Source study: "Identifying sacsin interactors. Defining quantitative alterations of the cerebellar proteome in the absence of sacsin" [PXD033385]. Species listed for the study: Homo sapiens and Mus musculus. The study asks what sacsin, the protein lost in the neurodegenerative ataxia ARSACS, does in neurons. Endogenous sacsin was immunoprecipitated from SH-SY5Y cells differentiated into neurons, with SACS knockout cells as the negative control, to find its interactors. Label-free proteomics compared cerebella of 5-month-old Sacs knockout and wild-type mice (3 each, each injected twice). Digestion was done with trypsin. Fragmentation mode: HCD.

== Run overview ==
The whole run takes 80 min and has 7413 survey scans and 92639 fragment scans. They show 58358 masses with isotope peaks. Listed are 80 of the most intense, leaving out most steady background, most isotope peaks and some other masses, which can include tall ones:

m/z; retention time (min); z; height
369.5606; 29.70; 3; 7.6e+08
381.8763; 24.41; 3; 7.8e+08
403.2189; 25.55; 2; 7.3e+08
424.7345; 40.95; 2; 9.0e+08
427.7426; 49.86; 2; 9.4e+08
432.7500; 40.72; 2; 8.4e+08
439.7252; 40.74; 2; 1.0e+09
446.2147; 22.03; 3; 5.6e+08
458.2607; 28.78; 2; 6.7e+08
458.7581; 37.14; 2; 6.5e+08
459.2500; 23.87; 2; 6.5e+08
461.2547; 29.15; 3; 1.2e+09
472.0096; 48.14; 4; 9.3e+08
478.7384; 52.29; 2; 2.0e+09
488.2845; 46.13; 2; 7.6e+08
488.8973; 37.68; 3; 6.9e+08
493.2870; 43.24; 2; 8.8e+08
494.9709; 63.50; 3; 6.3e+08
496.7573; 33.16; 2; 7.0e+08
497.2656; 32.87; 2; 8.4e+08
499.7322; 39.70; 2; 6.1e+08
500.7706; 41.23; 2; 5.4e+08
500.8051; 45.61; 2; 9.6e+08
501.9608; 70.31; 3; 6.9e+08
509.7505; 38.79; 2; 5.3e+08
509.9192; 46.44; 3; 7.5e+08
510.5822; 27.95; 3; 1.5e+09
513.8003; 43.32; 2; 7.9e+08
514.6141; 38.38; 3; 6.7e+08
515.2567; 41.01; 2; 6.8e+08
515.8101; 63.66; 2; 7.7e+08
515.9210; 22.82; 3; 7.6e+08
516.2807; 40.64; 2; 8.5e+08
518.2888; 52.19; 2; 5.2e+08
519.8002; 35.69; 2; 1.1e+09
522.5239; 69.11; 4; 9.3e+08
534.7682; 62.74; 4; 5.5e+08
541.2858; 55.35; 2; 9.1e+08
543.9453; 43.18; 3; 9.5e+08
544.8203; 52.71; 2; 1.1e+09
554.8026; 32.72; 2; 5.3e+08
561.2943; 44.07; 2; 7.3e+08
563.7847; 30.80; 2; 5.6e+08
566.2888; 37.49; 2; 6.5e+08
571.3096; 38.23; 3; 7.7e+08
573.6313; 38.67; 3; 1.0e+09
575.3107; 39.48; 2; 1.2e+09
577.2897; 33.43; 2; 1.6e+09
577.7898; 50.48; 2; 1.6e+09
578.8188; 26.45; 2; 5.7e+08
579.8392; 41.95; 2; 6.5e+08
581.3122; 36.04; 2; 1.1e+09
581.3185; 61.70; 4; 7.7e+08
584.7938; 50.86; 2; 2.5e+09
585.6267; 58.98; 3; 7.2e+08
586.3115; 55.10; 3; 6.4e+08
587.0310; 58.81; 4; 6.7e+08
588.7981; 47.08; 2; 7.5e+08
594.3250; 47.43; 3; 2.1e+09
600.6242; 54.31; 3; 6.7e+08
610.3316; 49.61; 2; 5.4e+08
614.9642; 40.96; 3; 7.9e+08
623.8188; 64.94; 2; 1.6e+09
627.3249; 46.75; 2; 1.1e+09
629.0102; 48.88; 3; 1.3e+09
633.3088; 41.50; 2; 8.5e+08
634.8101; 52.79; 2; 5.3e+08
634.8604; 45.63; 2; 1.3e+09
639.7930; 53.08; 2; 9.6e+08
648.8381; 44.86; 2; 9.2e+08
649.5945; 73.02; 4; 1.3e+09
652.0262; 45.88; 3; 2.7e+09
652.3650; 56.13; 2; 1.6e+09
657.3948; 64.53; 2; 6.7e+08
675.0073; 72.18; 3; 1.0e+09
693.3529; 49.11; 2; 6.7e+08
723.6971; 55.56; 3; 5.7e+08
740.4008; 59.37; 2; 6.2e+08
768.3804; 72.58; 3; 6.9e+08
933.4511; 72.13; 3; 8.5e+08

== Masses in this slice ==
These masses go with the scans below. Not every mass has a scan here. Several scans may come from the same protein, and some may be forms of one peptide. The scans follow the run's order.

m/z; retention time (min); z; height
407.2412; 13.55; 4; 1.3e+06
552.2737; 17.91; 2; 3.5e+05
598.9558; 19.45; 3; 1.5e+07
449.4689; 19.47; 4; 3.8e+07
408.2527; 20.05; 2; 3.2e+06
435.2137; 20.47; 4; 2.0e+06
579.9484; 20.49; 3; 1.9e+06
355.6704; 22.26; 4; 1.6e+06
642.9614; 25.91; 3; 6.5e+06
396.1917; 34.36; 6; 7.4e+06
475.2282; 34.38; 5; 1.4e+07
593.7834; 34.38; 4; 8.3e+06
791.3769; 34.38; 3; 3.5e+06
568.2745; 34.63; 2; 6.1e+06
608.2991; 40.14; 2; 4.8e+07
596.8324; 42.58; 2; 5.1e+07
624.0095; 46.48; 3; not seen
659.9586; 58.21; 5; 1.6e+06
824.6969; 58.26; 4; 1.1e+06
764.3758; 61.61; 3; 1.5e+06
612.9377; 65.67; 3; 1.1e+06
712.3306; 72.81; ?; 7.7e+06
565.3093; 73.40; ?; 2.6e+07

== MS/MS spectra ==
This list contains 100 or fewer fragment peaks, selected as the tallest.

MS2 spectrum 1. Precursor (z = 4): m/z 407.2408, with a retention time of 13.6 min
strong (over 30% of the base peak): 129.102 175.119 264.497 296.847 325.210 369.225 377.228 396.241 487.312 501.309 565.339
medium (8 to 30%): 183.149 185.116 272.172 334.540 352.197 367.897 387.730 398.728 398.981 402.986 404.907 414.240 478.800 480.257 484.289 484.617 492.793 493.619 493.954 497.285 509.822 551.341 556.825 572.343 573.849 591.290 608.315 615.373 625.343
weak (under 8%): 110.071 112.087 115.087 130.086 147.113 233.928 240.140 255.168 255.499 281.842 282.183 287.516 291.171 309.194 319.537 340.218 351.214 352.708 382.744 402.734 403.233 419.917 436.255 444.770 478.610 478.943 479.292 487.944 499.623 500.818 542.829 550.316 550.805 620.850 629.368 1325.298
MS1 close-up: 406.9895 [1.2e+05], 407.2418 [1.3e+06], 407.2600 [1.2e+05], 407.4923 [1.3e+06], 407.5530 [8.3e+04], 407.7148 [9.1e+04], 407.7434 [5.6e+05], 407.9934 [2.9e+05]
Ranked matches:
- RRRPPQPIQQPPR, probability 99%
Identified fragments: y1 175.119, y2 272.172, y3 369.225, y3²⁺ 185.116, y4 497.285, y5 625.343, b6²⁺ 396.241, b6³⁺ 264.497, b7²⁺ 444.770, b7³⁺ 296.847, b8²⁺ 501.309, b8³⁺ 334.540, b9²⁺ 565.339, b9³⁺ 377.228, b10²⁺ 629.368, b10³⁺ 419.917, b12³⁺ 484.617, y3-H2O 351.214, y3-NH3 352.197, y4-NH3 480.257, y5-NH3 608.315, b6-NH3²⁺ 387.730, b7-NH3²⁺ 436.255, b8-NH3²⁺ 492.793, b9-NH3²⁺ 556.825, b10-NH3²⁺ 620.850, precursor-NH3⁴⁺ 402.986, Imm-R-NH3 112.087, precursor-NH3⁴⁺+i 403.233

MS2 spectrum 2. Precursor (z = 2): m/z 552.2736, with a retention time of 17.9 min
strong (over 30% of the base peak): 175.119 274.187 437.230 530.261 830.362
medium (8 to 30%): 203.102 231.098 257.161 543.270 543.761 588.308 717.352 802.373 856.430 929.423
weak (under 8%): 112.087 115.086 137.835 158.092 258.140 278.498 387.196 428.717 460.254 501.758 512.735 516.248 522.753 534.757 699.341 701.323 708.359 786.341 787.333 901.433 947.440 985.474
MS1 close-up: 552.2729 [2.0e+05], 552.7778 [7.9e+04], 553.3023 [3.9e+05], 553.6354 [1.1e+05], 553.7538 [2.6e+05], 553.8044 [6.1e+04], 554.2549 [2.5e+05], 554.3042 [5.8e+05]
Ranked matches:
- TEREQGEVR, probability 99%
Identified fragments: y1 175.119, y2 274.187, y4 460.254, y5 588.308, y6 717.352, y7²⁺ 437.230, y8²⁺ 501.758, b2 231.098, b3 387.196, b4 516.248, b6 701.323, b7 830.362, b8 929.423, y1-NH3 158.092, y2-NH3 257.161, y6-H2O 699.341, y7-NH3 856.430, y7-NH3²⁺ 428.717, y8-NH3 985.474, a2 203.102, a7 802.373, a8 901.433, precursor-H2O²⁺ 543.270, precursor-NH3²⁺ 543.761, Imm-R-NH3 112.087

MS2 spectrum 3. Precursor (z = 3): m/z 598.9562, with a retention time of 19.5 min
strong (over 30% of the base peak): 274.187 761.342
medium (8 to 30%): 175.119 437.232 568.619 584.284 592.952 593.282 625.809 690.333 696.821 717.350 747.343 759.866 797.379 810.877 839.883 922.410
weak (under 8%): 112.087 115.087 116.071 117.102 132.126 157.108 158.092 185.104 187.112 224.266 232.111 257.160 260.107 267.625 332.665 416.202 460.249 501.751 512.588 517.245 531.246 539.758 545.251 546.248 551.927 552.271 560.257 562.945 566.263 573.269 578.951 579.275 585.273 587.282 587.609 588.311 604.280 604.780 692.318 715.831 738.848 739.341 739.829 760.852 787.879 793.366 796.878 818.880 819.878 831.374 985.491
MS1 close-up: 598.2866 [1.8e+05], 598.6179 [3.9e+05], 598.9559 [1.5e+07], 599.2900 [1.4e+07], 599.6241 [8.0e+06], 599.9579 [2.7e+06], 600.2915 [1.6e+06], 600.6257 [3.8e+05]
Against scan 2, the neutral mass is about 691.31 Da heavier. Shared peaks include scan 2's y1, y2, y4, y5, y6, y7²⁺ and y8²⁺. Shifted by that mass: scan 2's b2 to 922.410 (b7 here).
Ranked matches:
- VC[+57.0215]REFTEREQGEVR, probability 99%
Identified fragments: y1 175.119, y2 274.187, y4 460.249, y5 588.311, y6 717.350, y7²⁺ 437.232, y8²⁺ 501.751, y9²⁺ 552.271, y10²⁺ 625.809, y11²⁺ 690.333, y12³⁺ 512.588, b2 260.107, b3 416.202, b4 545.251, b5 692.318, b6 793.366, b7 922.410, b8²⁺ 539.758, b9²⁺ 604.280, b11²⁺ 696.821, b12²⁺ 761.342, b13²⁺ 810.877, y1-H2O 157.108, y1-NH3 158.092, y2-NH3 257.160, y12-NH3²⁺ 759.866, y13-NH3²⁺ 839.883, b8-NH3²⁺ 531.246, a2 232.111, precursor-H2O³⁺ 592.952, precursor-NH3³⁺ 593.282, Imm-R-NH3 112.087, b9²⁺+i 604.780

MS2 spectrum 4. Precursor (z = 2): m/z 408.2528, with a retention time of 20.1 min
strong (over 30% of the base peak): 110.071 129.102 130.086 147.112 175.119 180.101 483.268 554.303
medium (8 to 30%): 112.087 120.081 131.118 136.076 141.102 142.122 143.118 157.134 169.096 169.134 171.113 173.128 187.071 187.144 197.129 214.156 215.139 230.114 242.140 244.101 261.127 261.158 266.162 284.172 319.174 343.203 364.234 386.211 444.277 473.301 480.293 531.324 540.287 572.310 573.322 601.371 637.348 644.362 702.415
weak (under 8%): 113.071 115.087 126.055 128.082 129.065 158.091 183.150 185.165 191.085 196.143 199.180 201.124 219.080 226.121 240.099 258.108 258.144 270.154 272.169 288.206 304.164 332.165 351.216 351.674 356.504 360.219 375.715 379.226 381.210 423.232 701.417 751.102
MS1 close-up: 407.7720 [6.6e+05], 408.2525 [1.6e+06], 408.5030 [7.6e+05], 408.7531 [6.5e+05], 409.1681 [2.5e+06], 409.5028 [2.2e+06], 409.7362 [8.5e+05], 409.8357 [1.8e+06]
Ranked matches:
- LTQLVNK, probability 99%
Identified fragments: y1 147.112, y2 261.158, y3 360.219, y4 473.301, y5 601.371, y6 702.415, b2 215.139, b3 343.203, y1-H2O 129.102, y1-NH3 130.086, b2-H2O 197.129, a2 187.144

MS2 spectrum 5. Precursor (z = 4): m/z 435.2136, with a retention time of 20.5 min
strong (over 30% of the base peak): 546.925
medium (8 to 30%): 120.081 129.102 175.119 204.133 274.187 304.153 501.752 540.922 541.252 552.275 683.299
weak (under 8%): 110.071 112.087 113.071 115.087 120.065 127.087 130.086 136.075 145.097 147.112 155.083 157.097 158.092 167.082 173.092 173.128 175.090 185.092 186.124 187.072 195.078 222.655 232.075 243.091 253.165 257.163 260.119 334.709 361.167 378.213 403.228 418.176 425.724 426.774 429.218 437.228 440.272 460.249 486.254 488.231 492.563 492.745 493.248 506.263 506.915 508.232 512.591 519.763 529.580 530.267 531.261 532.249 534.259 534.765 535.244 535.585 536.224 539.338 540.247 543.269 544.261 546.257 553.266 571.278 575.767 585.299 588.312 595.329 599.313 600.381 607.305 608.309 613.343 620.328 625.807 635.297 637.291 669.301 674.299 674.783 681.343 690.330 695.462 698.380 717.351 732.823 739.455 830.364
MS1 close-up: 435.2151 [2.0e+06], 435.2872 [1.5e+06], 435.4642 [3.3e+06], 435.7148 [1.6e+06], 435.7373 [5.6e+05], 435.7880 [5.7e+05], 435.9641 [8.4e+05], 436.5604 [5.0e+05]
Compared with scan 3, the neutral mass is about 57.02 Da lighter. Recurring here: that scan's y5, y6, y7²⁺, y8²⁺, y9²⁺, y10²⁺, y11²⁺ and y12³⁺. Moved by the same mass, divided by the ion's charge: scan 3's b4 to 488.231, b5 to 635.297, b9²⁺ to 575.767, b12²⁺ to 732.823.
Ranked matches:
- VCREFTEREQGEVR, probability 99%
Identified fragments: y1 175.119, y2 274.187, y3 403.228, y4 460.249, y5 588.312, y6 717.351, y7²⁺ 437.228, y8²⁺ 501.752, y9²⁺ 552.275, y10²⁺ 625.807, y11²⁺ 690.330, y12³⁺ 512.591, y13³⁺ 546.925, b4 488.231, b5 635.297, b9²⁺ 575.767, b12²⁺ 732.823, y1-NH3 158.092, y2-NH3 257.163, y5-NH3 571.278, y8-H2O²⁺ 492.745, y9-H2O²⁺ 543.269, a2 175.090, a5 607.305, int GE 187.072, int CR 260.119, int CREF 536.224, Imm-R-NH3 112.087, Imm-F 120.081

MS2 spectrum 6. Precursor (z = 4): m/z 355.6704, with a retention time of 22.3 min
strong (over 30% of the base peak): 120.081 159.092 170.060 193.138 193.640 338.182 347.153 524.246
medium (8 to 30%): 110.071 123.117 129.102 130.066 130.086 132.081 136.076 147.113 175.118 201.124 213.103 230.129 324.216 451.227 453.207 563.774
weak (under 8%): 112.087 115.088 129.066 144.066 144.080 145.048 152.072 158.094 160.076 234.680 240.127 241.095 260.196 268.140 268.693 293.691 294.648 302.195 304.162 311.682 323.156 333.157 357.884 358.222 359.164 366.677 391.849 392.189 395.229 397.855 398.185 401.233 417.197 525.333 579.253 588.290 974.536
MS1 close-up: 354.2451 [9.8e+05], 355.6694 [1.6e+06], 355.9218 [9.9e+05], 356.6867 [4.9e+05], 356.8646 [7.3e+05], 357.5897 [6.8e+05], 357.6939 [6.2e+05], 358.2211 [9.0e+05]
Ranked matches:
- DIRSDTSGHFER, probability 99%
Identified fragments: y1 175.118, y2 304.162, y3 451.227, y4 588.290, y4²⁺ 294.648, y5²⁺ 323.156, y6²⁺ 366.677, y7²⁺ 417.197, y10³⁺ 397.855, y1-NH3 158.094, a2 201.124, Imm-H 110.071, Imm-R-NH3 112.087, Imm-F 120.081

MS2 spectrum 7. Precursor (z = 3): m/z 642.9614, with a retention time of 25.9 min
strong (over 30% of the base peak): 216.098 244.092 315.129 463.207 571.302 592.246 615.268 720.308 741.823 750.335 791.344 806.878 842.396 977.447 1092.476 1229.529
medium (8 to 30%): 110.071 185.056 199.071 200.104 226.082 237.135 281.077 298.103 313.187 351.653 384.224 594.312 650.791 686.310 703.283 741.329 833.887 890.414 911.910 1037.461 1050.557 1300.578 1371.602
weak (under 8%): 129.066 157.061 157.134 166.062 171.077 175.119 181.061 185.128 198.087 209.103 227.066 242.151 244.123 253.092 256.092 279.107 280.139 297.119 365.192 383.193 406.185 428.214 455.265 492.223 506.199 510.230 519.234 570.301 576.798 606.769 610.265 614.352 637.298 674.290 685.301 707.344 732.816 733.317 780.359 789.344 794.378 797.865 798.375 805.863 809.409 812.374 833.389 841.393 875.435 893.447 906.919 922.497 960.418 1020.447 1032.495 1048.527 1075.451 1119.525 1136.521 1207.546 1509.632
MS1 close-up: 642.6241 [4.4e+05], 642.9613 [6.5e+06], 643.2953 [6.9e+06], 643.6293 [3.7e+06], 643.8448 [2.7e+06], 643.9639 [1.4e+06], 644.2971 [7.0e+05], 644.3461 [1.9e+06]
Ranked matches:
- NEAIQAAHDSVAQEGQCR, probability 99%
Identified fragments: y1 175.119, y3 406.185, y4 463.207, y5 592.246, y6 720.308, y7 791.344, y8 890.414, y9 977.447, y10 1092.476, y11 1229.529, y11²⁺ 615.268, y12 1300.578, y12²⁺ 650.791, y13 1371.602, y13²⁺ 686.310, y14²⁺ 750.335, y15²⁺ 806.878, y16²⁺ 842.396, y17²⁺ 906.919, b2 244.092, b3 315.129, b4 428.214, b10 1037.461, b10²⁺ 519.234, b11 1136.521, y6-NH3 703.283, y6-H2O²⁺ 351.653, y9-NH3 960.418, y10-NH3 1075.451, y14-H2O²⁺ 741.329, y14-NH3²⁺ 741.823, y15-H2O²⁺ 797.865, y16-H2O²⁺ 833.389, y16-NH3²⁺ 833.887, b2-H2O 226.082, b2-NH3 227.066, b3-H2O 297.119, b3-NH3 298.103, b10-NH3 1020.447, b10-H2O²⁺ 510.230, a2 216.098, int AI-CO 157.134, int AI 185.128, int QA 200.104, int AH 209.103, int IQ 242.151, int HD 253.092, int AAH 280.139, int AIQ 313.187, int AIQA 384.224, Imm-H 110.071

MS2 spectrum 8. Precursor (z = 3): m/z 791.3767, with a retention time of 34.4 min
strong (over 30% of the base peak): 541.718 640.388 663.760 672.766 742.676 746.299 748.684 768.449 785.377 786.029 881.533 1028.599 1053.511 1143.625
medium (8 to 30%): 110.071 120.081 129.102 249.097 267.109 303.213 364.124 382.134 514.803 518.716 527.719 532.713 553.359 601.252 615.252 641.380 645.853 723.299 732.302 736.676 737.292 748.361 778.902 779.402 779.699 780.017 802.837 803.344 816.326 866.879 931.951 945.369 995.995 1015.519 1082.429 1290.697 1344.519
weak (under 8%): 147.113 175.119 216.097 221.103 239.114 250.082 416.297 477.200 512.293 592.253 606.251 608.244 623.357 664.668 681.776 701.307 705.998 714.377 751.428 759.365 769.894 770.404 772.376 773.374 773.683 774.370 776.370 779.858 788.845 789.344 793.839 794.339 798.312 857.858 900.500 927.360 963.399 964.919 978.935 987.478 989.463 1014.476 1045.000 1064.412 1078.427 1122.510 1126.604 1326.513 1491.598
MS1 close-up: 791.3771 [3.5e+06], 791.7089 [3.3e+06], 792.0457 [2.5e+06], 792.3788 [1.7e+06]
Ranked matches:
- EHDYRDEHFDFIQSHIRK, probability 99%
Identified fragments: y1 147.113, y2 303.213, y3 416.297, y4 553.359, y5 640.388, y6 768.449, y7 881.533, y8 1028.599, y8²⁺ 514.803, y9 1143.625, y10 1290.697, y10²⁺ 645.853, y11²⁺ 714.377, y12²⁺ 778.902, y15²⁺ 995.995, y16²⁺ 1053.511, y17³⁺ 748.361, b2 267.109, b3 382.134, b5 701.307, b6 816.326, b7 945.369, b8 1082.429, b8²⁺ 541.718, b9²⁺ 615.252, b10 1344.519, b10²⁺ 672.766, b11 1491.598, b11²⁺ 746.299, b12²⁺ 802.837, b13²⁺ 866.879, y1-H2O 129.102, y5-NH3 623.357, y6-NH3 751.428, y9-NH3 1126.604, y12-H2O²⁺ 769.894, y15-NH3²⁺ 987.478, y16-NH3²⁺ 1045.000, b2-H2O 249.097, b3-H2O 364.124, b6-H2O 798.312, b7-H2O 927.360, b8-H2O 1064.412, b8-H2O²⁺ 532.713, b9-H2O²⁺ 606.251, b10-H2O 1326.513, b10-H2O²⁺ 663.760, b11-H2O²⁺ 737.292, b12-H2O²⁺ 793.839, b13-H2O²⁺ 857.858, a2 239.114, precursor-H2O³⁺ 785.377, int QS 216.097, Imm-H 110.071, Imm-F 120.081, y12²⁺+i 779.402, b12-H2O²⁺+i 794.339, b12²⁺+i 803.344

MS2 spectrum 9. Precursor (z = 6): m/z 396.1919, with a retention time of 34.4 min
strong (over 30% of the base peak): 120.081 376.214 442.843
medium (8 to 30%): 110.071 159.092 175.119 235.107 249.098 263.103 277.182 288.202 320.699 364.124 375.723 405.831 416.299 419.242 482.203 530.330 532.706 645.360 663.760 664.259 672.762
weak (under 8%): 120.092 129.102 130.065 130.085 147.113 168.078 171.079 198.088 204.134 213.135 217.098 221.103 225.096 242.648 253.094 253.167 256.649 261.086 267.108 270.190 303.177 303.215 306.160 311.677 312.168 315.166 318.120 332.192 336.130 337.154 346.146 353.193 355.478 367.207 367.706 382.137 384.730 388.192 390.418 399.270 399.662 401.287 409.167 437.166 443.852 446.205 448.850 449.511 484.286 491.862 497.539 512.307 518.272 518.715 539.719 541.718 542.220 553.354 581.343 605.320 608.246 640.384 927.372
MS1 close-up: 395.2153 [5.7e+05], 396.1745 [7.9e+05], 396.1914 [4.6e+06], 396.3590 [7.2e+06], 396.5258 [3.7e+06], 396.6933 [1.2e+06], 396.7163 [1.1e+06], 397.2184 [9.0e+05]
The same neutral mass as scan 8, at another charge and at about the same time. Recurring here: that scan's b3, b8²⁺, b10²⁺, y1, y2, y3, y4 and y5.
Ranked matches:
- EHDYRDEHFDFIQSHIRK, probability 99%
Identified fragments: y1 147.113, y2 303.215, y3 416.299, y4 553.354, y4²⁺ 277.182, y5 640.384, y5²⁺ 320.699, y6²⁺ 384.730, b2 267.108, b3 382.137, b8²⁺ 541.718, b10²⁺ 672.762, b10³⁺ 448.850, y1-H2O 129.102, y1-NH3 130.085, y3-NH3 399.270, y6-H2O²⁺ 375.723, y6-NH3²⁺ 376.214, b2-H2O 249.098, b3-H2O 364.124, b6-H2O²⁺ 399.662, b7-H2O 927.372, b8-H2O²⁺ 532.706, b10-H2O²⁺ 663.760, b10-NH3²⁺ 664.259, int SH 225.096, int FD-CO 235.107, int HD 253.094, int FD 263.103, int IR 270.190, Imm-H 110.071, Imm-F 120.081, b8²⁺+i 542.220

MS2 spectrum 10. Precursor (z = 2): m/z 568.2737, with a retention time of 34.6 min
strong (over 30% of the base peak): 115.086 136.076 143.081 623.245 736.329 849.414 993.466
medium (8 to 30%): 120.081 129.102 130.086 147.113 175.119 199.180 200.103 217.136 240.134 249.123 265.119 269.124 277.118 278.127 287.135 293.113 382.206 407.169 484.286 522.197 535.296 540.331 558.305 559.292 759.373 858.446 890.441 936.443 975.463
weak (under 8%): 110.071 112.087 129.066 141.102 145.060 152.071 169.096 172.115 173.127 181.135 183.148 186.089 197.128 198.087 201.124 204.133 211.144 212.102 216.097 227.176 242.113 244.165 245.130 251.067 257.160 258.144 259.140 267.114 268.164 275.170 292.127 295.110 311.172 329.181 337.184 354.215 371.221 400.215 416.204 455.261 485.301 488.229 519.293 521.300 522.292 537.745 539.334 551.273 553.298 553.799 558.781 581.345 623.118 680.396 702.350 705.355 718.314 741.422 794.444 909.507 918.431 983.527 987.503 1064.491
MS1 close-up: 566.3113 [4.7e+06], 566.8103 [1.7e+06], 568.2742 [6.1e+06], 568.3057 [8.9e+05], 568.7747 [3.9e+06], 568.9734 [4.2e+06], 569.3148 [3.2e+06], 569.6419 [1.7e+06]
Ranked matches:
- AAGSLLTDECR, probability 99%
Identified fragments: y1 175.119, y2 278.127, y3 407.169, y4 522.197, y5 623.245, y6 736.329, y7 849.414, y8 936.443, y9 993.466, b2 143.081, b3 200.103, b4 287.135, b5 400.215, y6-H2O 718.314, y7-H2O²⁺ 416.204, y8-H2O 918.431, y9-H2O 975.463, y9-H2O²⁺ 488.229, b4-H2O 269.124, b5-H2O 382.206, a2 115.086, a4 259.140, int AG 129.066, int GS 145.060, int SL-CO 173.127, int AGS-H2O 198.087, int LL-CO 199.180, int SL 201.124, int AGS 216.097, int LL 227.176, int GSL-H2O 240.134, int GSL 258.144, int AGSL 329.181, Imm-R-NH3 112.087

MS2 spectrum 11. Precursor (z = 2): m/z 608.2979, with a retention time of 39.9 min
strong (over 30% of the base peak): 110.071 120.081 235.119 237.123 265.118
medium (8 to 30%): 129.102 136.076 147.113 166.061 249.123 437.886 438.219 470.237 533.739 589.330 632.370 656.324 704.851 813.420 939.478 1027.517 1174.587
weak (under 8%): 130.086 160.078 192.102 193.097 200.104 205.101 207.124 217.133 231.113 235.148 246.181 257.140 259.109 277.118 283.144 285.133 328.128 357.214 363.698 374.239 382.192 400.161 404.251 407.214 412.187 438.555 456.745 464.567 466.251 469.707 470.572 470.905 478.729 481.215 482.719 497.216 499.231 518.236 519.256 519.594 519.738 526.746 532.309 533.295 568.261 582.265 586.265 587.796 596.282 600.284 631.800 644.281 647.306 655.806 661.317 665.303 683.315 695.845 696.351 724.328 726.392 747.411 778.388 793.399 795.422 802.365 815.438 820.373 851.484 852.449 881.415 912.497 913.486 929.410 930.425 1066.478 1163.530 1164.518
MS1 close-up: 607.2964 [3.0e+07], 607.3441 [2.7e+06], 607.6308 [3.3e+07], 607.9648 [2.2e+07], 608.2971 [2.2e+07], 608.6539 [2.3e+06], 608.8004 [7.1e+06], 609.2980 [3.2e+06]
Ranked matches:
- EFSGYVESGLK, probability 99%
Identified fragments: y1 147.113, y4 404.251, y5 533.295, y6 632.370, y7 795.422, y8 852.449, y9 939.478, y9²⁺ 470.237, b2 277.118, b6 683.315, y1-H2O 129.102, y1-NH3 130.086, y7-NH3 778.388, b2-H2O 259.109, b6-H2O 665.303, a2 249.123, Imm-F 120.081, Imm-Y 136.076
Likely interfering peptide: TYFPHFDVSHGSAQVK, 3+, precursor 607.30. Ions: y2 246.181, b2 265.118, y3 374.239, b3 412.187, y5 532.309, y6 589.330, y7 726.392, y8 813.420, y9 912.497, y10 1027.517, y11 1174.587

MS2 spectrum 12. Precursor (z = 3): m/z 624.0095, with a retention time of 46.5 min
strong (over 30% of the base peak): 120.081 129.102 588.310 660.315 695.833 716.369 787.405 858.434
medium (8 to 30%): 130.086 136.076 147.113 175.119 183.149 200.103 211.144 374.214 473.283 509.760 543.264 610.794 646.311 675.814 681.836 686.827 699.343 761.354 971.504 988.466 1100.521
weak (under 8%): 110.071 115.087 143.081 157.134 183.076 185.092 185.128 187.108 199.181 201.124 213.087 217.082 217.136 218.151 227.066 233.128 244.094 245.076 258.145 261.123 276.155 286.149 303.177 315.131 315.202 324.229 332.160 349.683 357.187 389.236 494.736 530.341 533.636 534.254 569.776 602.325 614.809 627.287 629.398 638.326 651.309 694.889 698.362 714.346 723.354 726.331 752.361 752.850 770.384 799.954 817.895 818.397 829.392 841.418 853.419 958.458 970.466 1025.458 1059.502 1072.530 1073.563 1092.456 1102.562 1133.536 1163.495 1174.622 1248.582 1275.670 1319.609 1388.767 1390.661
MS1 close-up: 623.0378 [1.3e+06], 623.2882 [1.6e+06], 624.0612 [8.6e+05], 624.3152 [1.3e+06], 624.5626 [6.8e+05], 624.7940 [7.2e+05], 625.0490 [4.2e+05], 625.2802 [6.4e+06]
Ranked matches:
- GDVPILTTEDSIVSKPAK, probability 90%
Identified fragments: y1 147.113, y2 218.151, y3 315.202, y6 629.398, y10 1073.563, y11 1174.622, y12 1275.670, y13 1388.767, y13²⁺ 694.889, y15²⁺ 799.954, y15³⁺ 533.636, y1-H2O 129.102, y1-NH3 130.086, y2-NH3 201.124

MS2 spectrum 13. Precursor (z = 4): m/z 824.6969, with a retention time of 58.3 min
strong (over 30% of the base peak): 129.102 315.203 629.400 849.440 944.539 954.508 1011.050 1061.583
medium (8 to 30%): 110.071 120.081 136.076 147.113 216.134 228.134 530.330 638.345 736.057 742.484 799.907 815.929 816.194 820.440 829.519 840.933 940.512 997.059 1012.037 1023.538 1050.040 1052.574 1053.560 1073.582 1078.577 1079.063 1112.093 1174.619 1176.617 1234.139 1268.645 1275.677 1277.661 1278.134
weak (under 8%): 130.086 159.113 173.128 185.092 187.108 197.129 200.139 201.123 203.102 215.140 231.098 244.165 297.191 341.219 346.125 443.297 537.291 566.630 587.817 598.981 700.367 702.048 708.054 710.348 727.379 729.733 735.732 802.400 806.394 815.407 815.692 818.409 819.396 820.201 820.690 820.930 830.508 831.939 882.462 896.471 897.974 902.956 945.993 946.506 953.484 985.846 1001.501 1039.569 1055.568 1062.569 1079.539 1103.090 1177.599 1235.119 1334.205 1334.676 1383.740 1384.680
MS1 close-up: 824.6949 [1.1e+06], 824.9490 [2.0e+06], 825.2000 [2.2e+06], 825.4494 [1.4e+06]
Against scan 12, this peptide measures about 1425.75 Da heavier. Recurring here: scan 12's y1, y3, y6, y10, y11 and y12.
Ranked matches:
- INIIDNTWRGSRGDVPILTTEDSIVSKPAK, probability 99%
Identified fragments: y1 147.113, y3 315.203, y4 443.297, y5 530.330, y6 629.400, y7 742.484, y8 829.519, y9 944.539, y10 1073.582, y10²⁺ 537.291, y11 1174.619, y11²⁺ 587.817, y12 1275.677, y12²⁺ 638.345, y27³⁺ 985.846, y28³⁺ 1023.538, b2 228.134, b3 341.219, b14²⁺ 799.907, b15²⁺ 849.440, b15³⁺ 566.630, b16²⁺ 897.974, b16³⁺ 598.981, b17²⁺ 954.508, b18²⁺ 1011.050, b19²⁺ 1061.583, b19³⁺ 708.054, b20²⁺ 1112.093, b21²⁺ 1176.617, b22²⁺ 1234.139, b23²⁺ 1277.661, b24²⁺ 1334.205, b25²⁺ 1383.740, y1-H2O 129.102, y1-NH3 130.086, y2-NH3 201.123, y3-H2O 297.191, y10-H2O 1055.568, b8-NH3 953.484, b15-NH3²⁺ 840.933, b17-NH3²⁺ 945.993, b19-H2O²⁺ 1052.574, b20-H2O²⁺ 1103.090, b23-H2O²⁺ 1268.645, a2 200.139, precursor-H2O⁴⁺ 820.201, precursor-NH3⁴⁺ 820.440, int VS-CO 159.113, int TT-H2O 185.092, int VS 187.108, int VP 197.129, int TT 203.102, int LT 215.140, int SK 216.134, int TE 231.098, int TED 346.125, precursor-NH3⁴⁺+i 820.690

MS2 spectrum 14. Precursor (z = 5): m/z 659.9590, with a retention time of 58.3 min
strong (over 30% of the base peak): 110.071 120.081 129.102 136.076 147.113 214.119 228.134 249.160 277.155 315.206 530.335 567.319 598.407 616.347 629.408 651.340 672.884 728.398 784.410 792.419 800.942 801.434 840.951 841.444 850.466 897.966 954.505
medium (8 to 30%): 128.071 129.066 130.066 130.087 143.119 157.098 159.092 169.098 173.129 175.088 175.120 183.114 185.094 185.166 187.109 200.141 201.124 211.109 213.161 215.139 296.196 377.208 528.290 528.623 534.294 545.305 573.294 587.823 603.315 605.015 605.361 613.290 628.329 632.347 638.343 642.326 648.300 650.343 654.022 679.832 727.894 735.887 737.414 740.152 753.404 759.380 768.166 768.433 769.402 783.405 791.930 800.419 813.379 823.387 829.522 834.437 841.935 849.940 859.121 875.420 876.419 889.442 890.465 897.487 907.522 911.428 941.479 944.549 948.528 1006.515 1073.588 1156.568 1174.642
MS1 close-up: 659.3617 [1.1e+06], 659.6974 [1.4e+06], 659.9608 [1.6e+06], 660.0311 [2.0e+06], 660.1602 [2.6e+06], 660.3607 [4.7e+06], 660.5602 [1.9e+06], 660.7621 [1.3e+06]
The same neutral mass as scan 13, at another charge and at about the same time. The peaks in common include that scan's y5, y6, y8, y9, y10, y11, y11²⁺ and y12²⁺.
Ranked matches:
- INIIDNTWRGSRGDVPILTTEDSIVSKPAK, probability 90%
Identified fragments: y1 147.113, y3 315.206, y5 530.335, y6 629.408, y8 829.522, y9 944.549, y10 1073.588, y11 1174.642, y11²⁺ 587.823, y12²⁺ 638.343, y17³⁺ 605.015, b2 228.134, b7 784.410, b16²⁺ 897.966, b17²⁺ 954.505, y1-H2O 129.102, y1-NH3 130.087, y2-NH3 201.124, y10-H2O²⁺ 528.290, b2-NH3 211.109, b16-NH3²⁺ 889.442, a2 200.141, Imm-W 159.092

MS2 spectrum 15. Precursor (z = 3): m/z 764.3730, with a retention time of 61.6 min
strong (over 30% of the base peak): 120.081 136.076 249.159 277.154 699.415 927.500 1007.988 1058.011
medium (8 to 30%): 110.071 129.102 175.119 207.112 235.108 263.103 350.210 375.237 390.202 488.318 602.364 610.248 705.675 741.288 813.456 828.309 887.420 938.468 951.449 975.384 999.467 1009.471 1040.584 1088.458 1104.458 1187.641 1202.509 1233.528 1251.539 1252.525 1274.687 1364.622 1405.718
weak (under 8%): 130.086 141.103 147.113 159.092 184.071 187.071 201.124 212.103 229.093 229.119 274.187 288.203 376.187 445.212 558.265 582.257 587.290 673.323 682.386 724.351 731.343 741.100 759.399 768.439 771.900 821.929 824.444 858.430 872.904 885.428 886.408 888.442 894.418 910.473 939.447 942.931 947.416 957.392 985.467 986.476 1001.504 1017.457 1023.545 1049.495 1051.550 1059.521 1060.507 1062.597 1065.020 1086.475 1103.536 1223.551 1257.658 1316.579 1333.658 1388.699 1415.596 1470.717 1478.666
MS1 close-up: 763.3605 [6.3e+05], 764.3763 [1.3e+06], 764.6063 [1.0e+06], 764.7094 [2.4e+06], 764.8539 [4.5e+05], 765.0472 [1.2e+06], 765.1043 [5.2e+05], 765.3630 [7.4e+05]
Ranked matches:
- YIIDEDHMSFINNPNLTVR, probability 99%
Identified fragments: y1 175.119, y2 274.187, y3 375.237, y4 488.318, y5 602.364, y6 699.415, y6²⁺ 350.210, y7 813.456, y8 927.500, y9 1040.584, y10 1187.641, y11 1274.687, y12 1405.718, y13²⁺ 771.900, y16²⁺ 951.449, y17²⁺ 1007.988, b2 277.154, b7 886.408, b9 1104.458, b10 1251.539, b11 1364.622, b12 1478.666, b17²⁺ 1009.471, y6-NH3 682.386, y8-NH3 910.473, y9-NH3 1023.545, y11-NH3 1257.658, y12-NH3 1388.699, y15-NH3²⁺ 885.428, y16-NH3²⁺ 942.931, y17-NH3²⁺ 999.467, b10-H2O 1233.528, a2 249.159, int TV 201.124, int SF-CO 207.112, int NP 212.103, int NN 229.093, int ID 229.119, int SF 235.108, Imm-H 110.071, Imm-F 120.081, Imm-Y 136.076

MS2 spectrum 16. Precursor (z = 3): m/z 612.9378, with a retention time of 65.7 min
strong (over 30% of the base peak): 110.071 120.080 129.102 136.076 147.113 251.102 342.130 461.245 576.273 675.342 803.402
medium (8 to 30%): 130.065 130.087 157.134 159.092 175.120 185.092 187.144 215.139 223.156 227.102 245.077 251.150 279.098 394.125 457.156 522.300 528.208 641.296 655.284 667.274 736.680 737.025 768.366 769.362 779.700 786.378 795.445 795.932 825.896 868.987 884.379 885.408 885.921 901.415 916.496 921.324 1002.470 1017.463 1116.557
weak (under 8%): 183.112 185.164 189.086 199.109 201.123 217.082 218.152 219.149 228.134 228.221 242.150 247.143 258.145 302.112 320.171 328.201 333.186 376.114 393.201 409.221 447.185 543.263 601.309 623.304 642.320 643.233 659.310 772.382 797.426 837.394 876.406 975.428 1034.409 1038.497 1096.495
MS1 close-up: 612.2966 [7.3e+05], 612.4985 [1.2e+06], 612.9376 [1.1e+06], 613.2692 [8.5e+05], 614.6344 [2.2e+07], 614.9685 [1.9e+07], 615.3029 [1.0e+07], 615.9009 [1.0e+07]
Ranked matches:
- DYDPEDWLQVDGATGR, probability 99%
Identified fragments: y1 175.120, y3 333.186, y5 461.245, y6 576.273, y7 675.342, y8 803.402, b2 279.098, b3 394.125, b7 921.324, b8 1034.409, y8-NH3 786.378, y8-H2O²⁺ 393.201, b3-H2O 376.114, a2 251.102, int PE-CO 199.109, int ED-CO 217.082, int PE 227.102, int QV 228.134, int LQ 242.150, int ED 245.077, int DW 302.112, int DPE 342.130, int DPED 457.156, int PEDW 528.208, int PEDWL 641.296, Imm-Y 136.076, Imm-W 159.092

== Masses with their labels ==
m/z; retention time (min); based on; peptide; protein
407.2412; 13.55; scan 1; RRRPPQPIQQPPR; Adam10
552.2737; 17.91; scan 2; TEREQGEVR; Uchl1
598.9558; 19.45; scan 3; VC[+57.0215]REFTEREQGEVR; Uchl1
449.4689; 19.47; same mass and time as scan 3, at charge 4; VC[+57.0215]REFTEREQGEVR; Uchl1
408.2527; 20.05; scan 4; LTQLVNK; Mtx3
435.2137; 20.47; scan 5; VCREFTEREQGEVR; Uchl1
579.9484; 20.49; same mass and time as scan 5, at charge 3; VCREFTEREQGEVR; Uchl1
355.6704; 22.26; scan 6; DIRSDTSGHFER; Anxa7
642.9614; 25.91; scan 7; NEAIQAAHDSVAQEGQCR; Uchl1
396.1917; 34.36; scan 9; EHDYRDEHFDFIQSHIRK; Dync1li1
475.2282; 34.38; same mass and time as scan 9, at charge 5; EHDYRDEHFDFIQSHIRK; Dync1li1
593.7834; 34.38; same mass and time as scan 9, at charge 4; EHDYRDEHFDFIQSHIRK; Dync1li1
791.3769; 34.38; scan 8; EHDYRDEHFDFIQSHIRK; Dync1li1
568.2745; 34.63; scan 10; AAGSLLTDECR; Macrod1
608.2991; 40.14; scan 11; EFSGYVESGLK; Anxa7
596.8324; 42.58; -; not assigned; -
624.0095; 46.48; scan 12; GDVPILTTEDSIVSKPAK; Mtx3
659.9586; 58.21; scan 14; INIIDNTWRGSRGDVPILTTEDSIVSKPAK; Mtx3
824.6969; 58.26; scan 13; INIIDNTWRGSRGDVPILTTEDSIVSKPAK; Mtx3
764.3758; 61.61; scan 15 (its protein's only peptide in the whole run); YIIDEDHMSFINNPNLTVR; Scn8a (rests on one peptide)
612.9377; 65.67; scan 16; DYDPEDWLQVDGATGR; Cdh15
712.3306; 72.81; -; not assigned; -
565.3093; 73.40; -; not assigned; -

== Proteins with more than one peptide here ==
- Scans 2, 3, 5 and 7: 3 peptides of Ubiquitin carboxyl-terminal hydrolase isozyme L1 (Uchl1, Q9R0P9). These scans cover residues 136-153 and 200-213 of its 223 residues.
- Scans 4, 12, 13 and 14: 3 peptides of Metaxin (Mtx3, D3YTP3). These scans cover residues 39-68 and 263-269 of its 312 residues.
- Scans 6 and 11: 2 peptides of Annexin A7 (Anxa7, Q07076). These scans cover residues 285-296 and 373-383 of its 463 residues.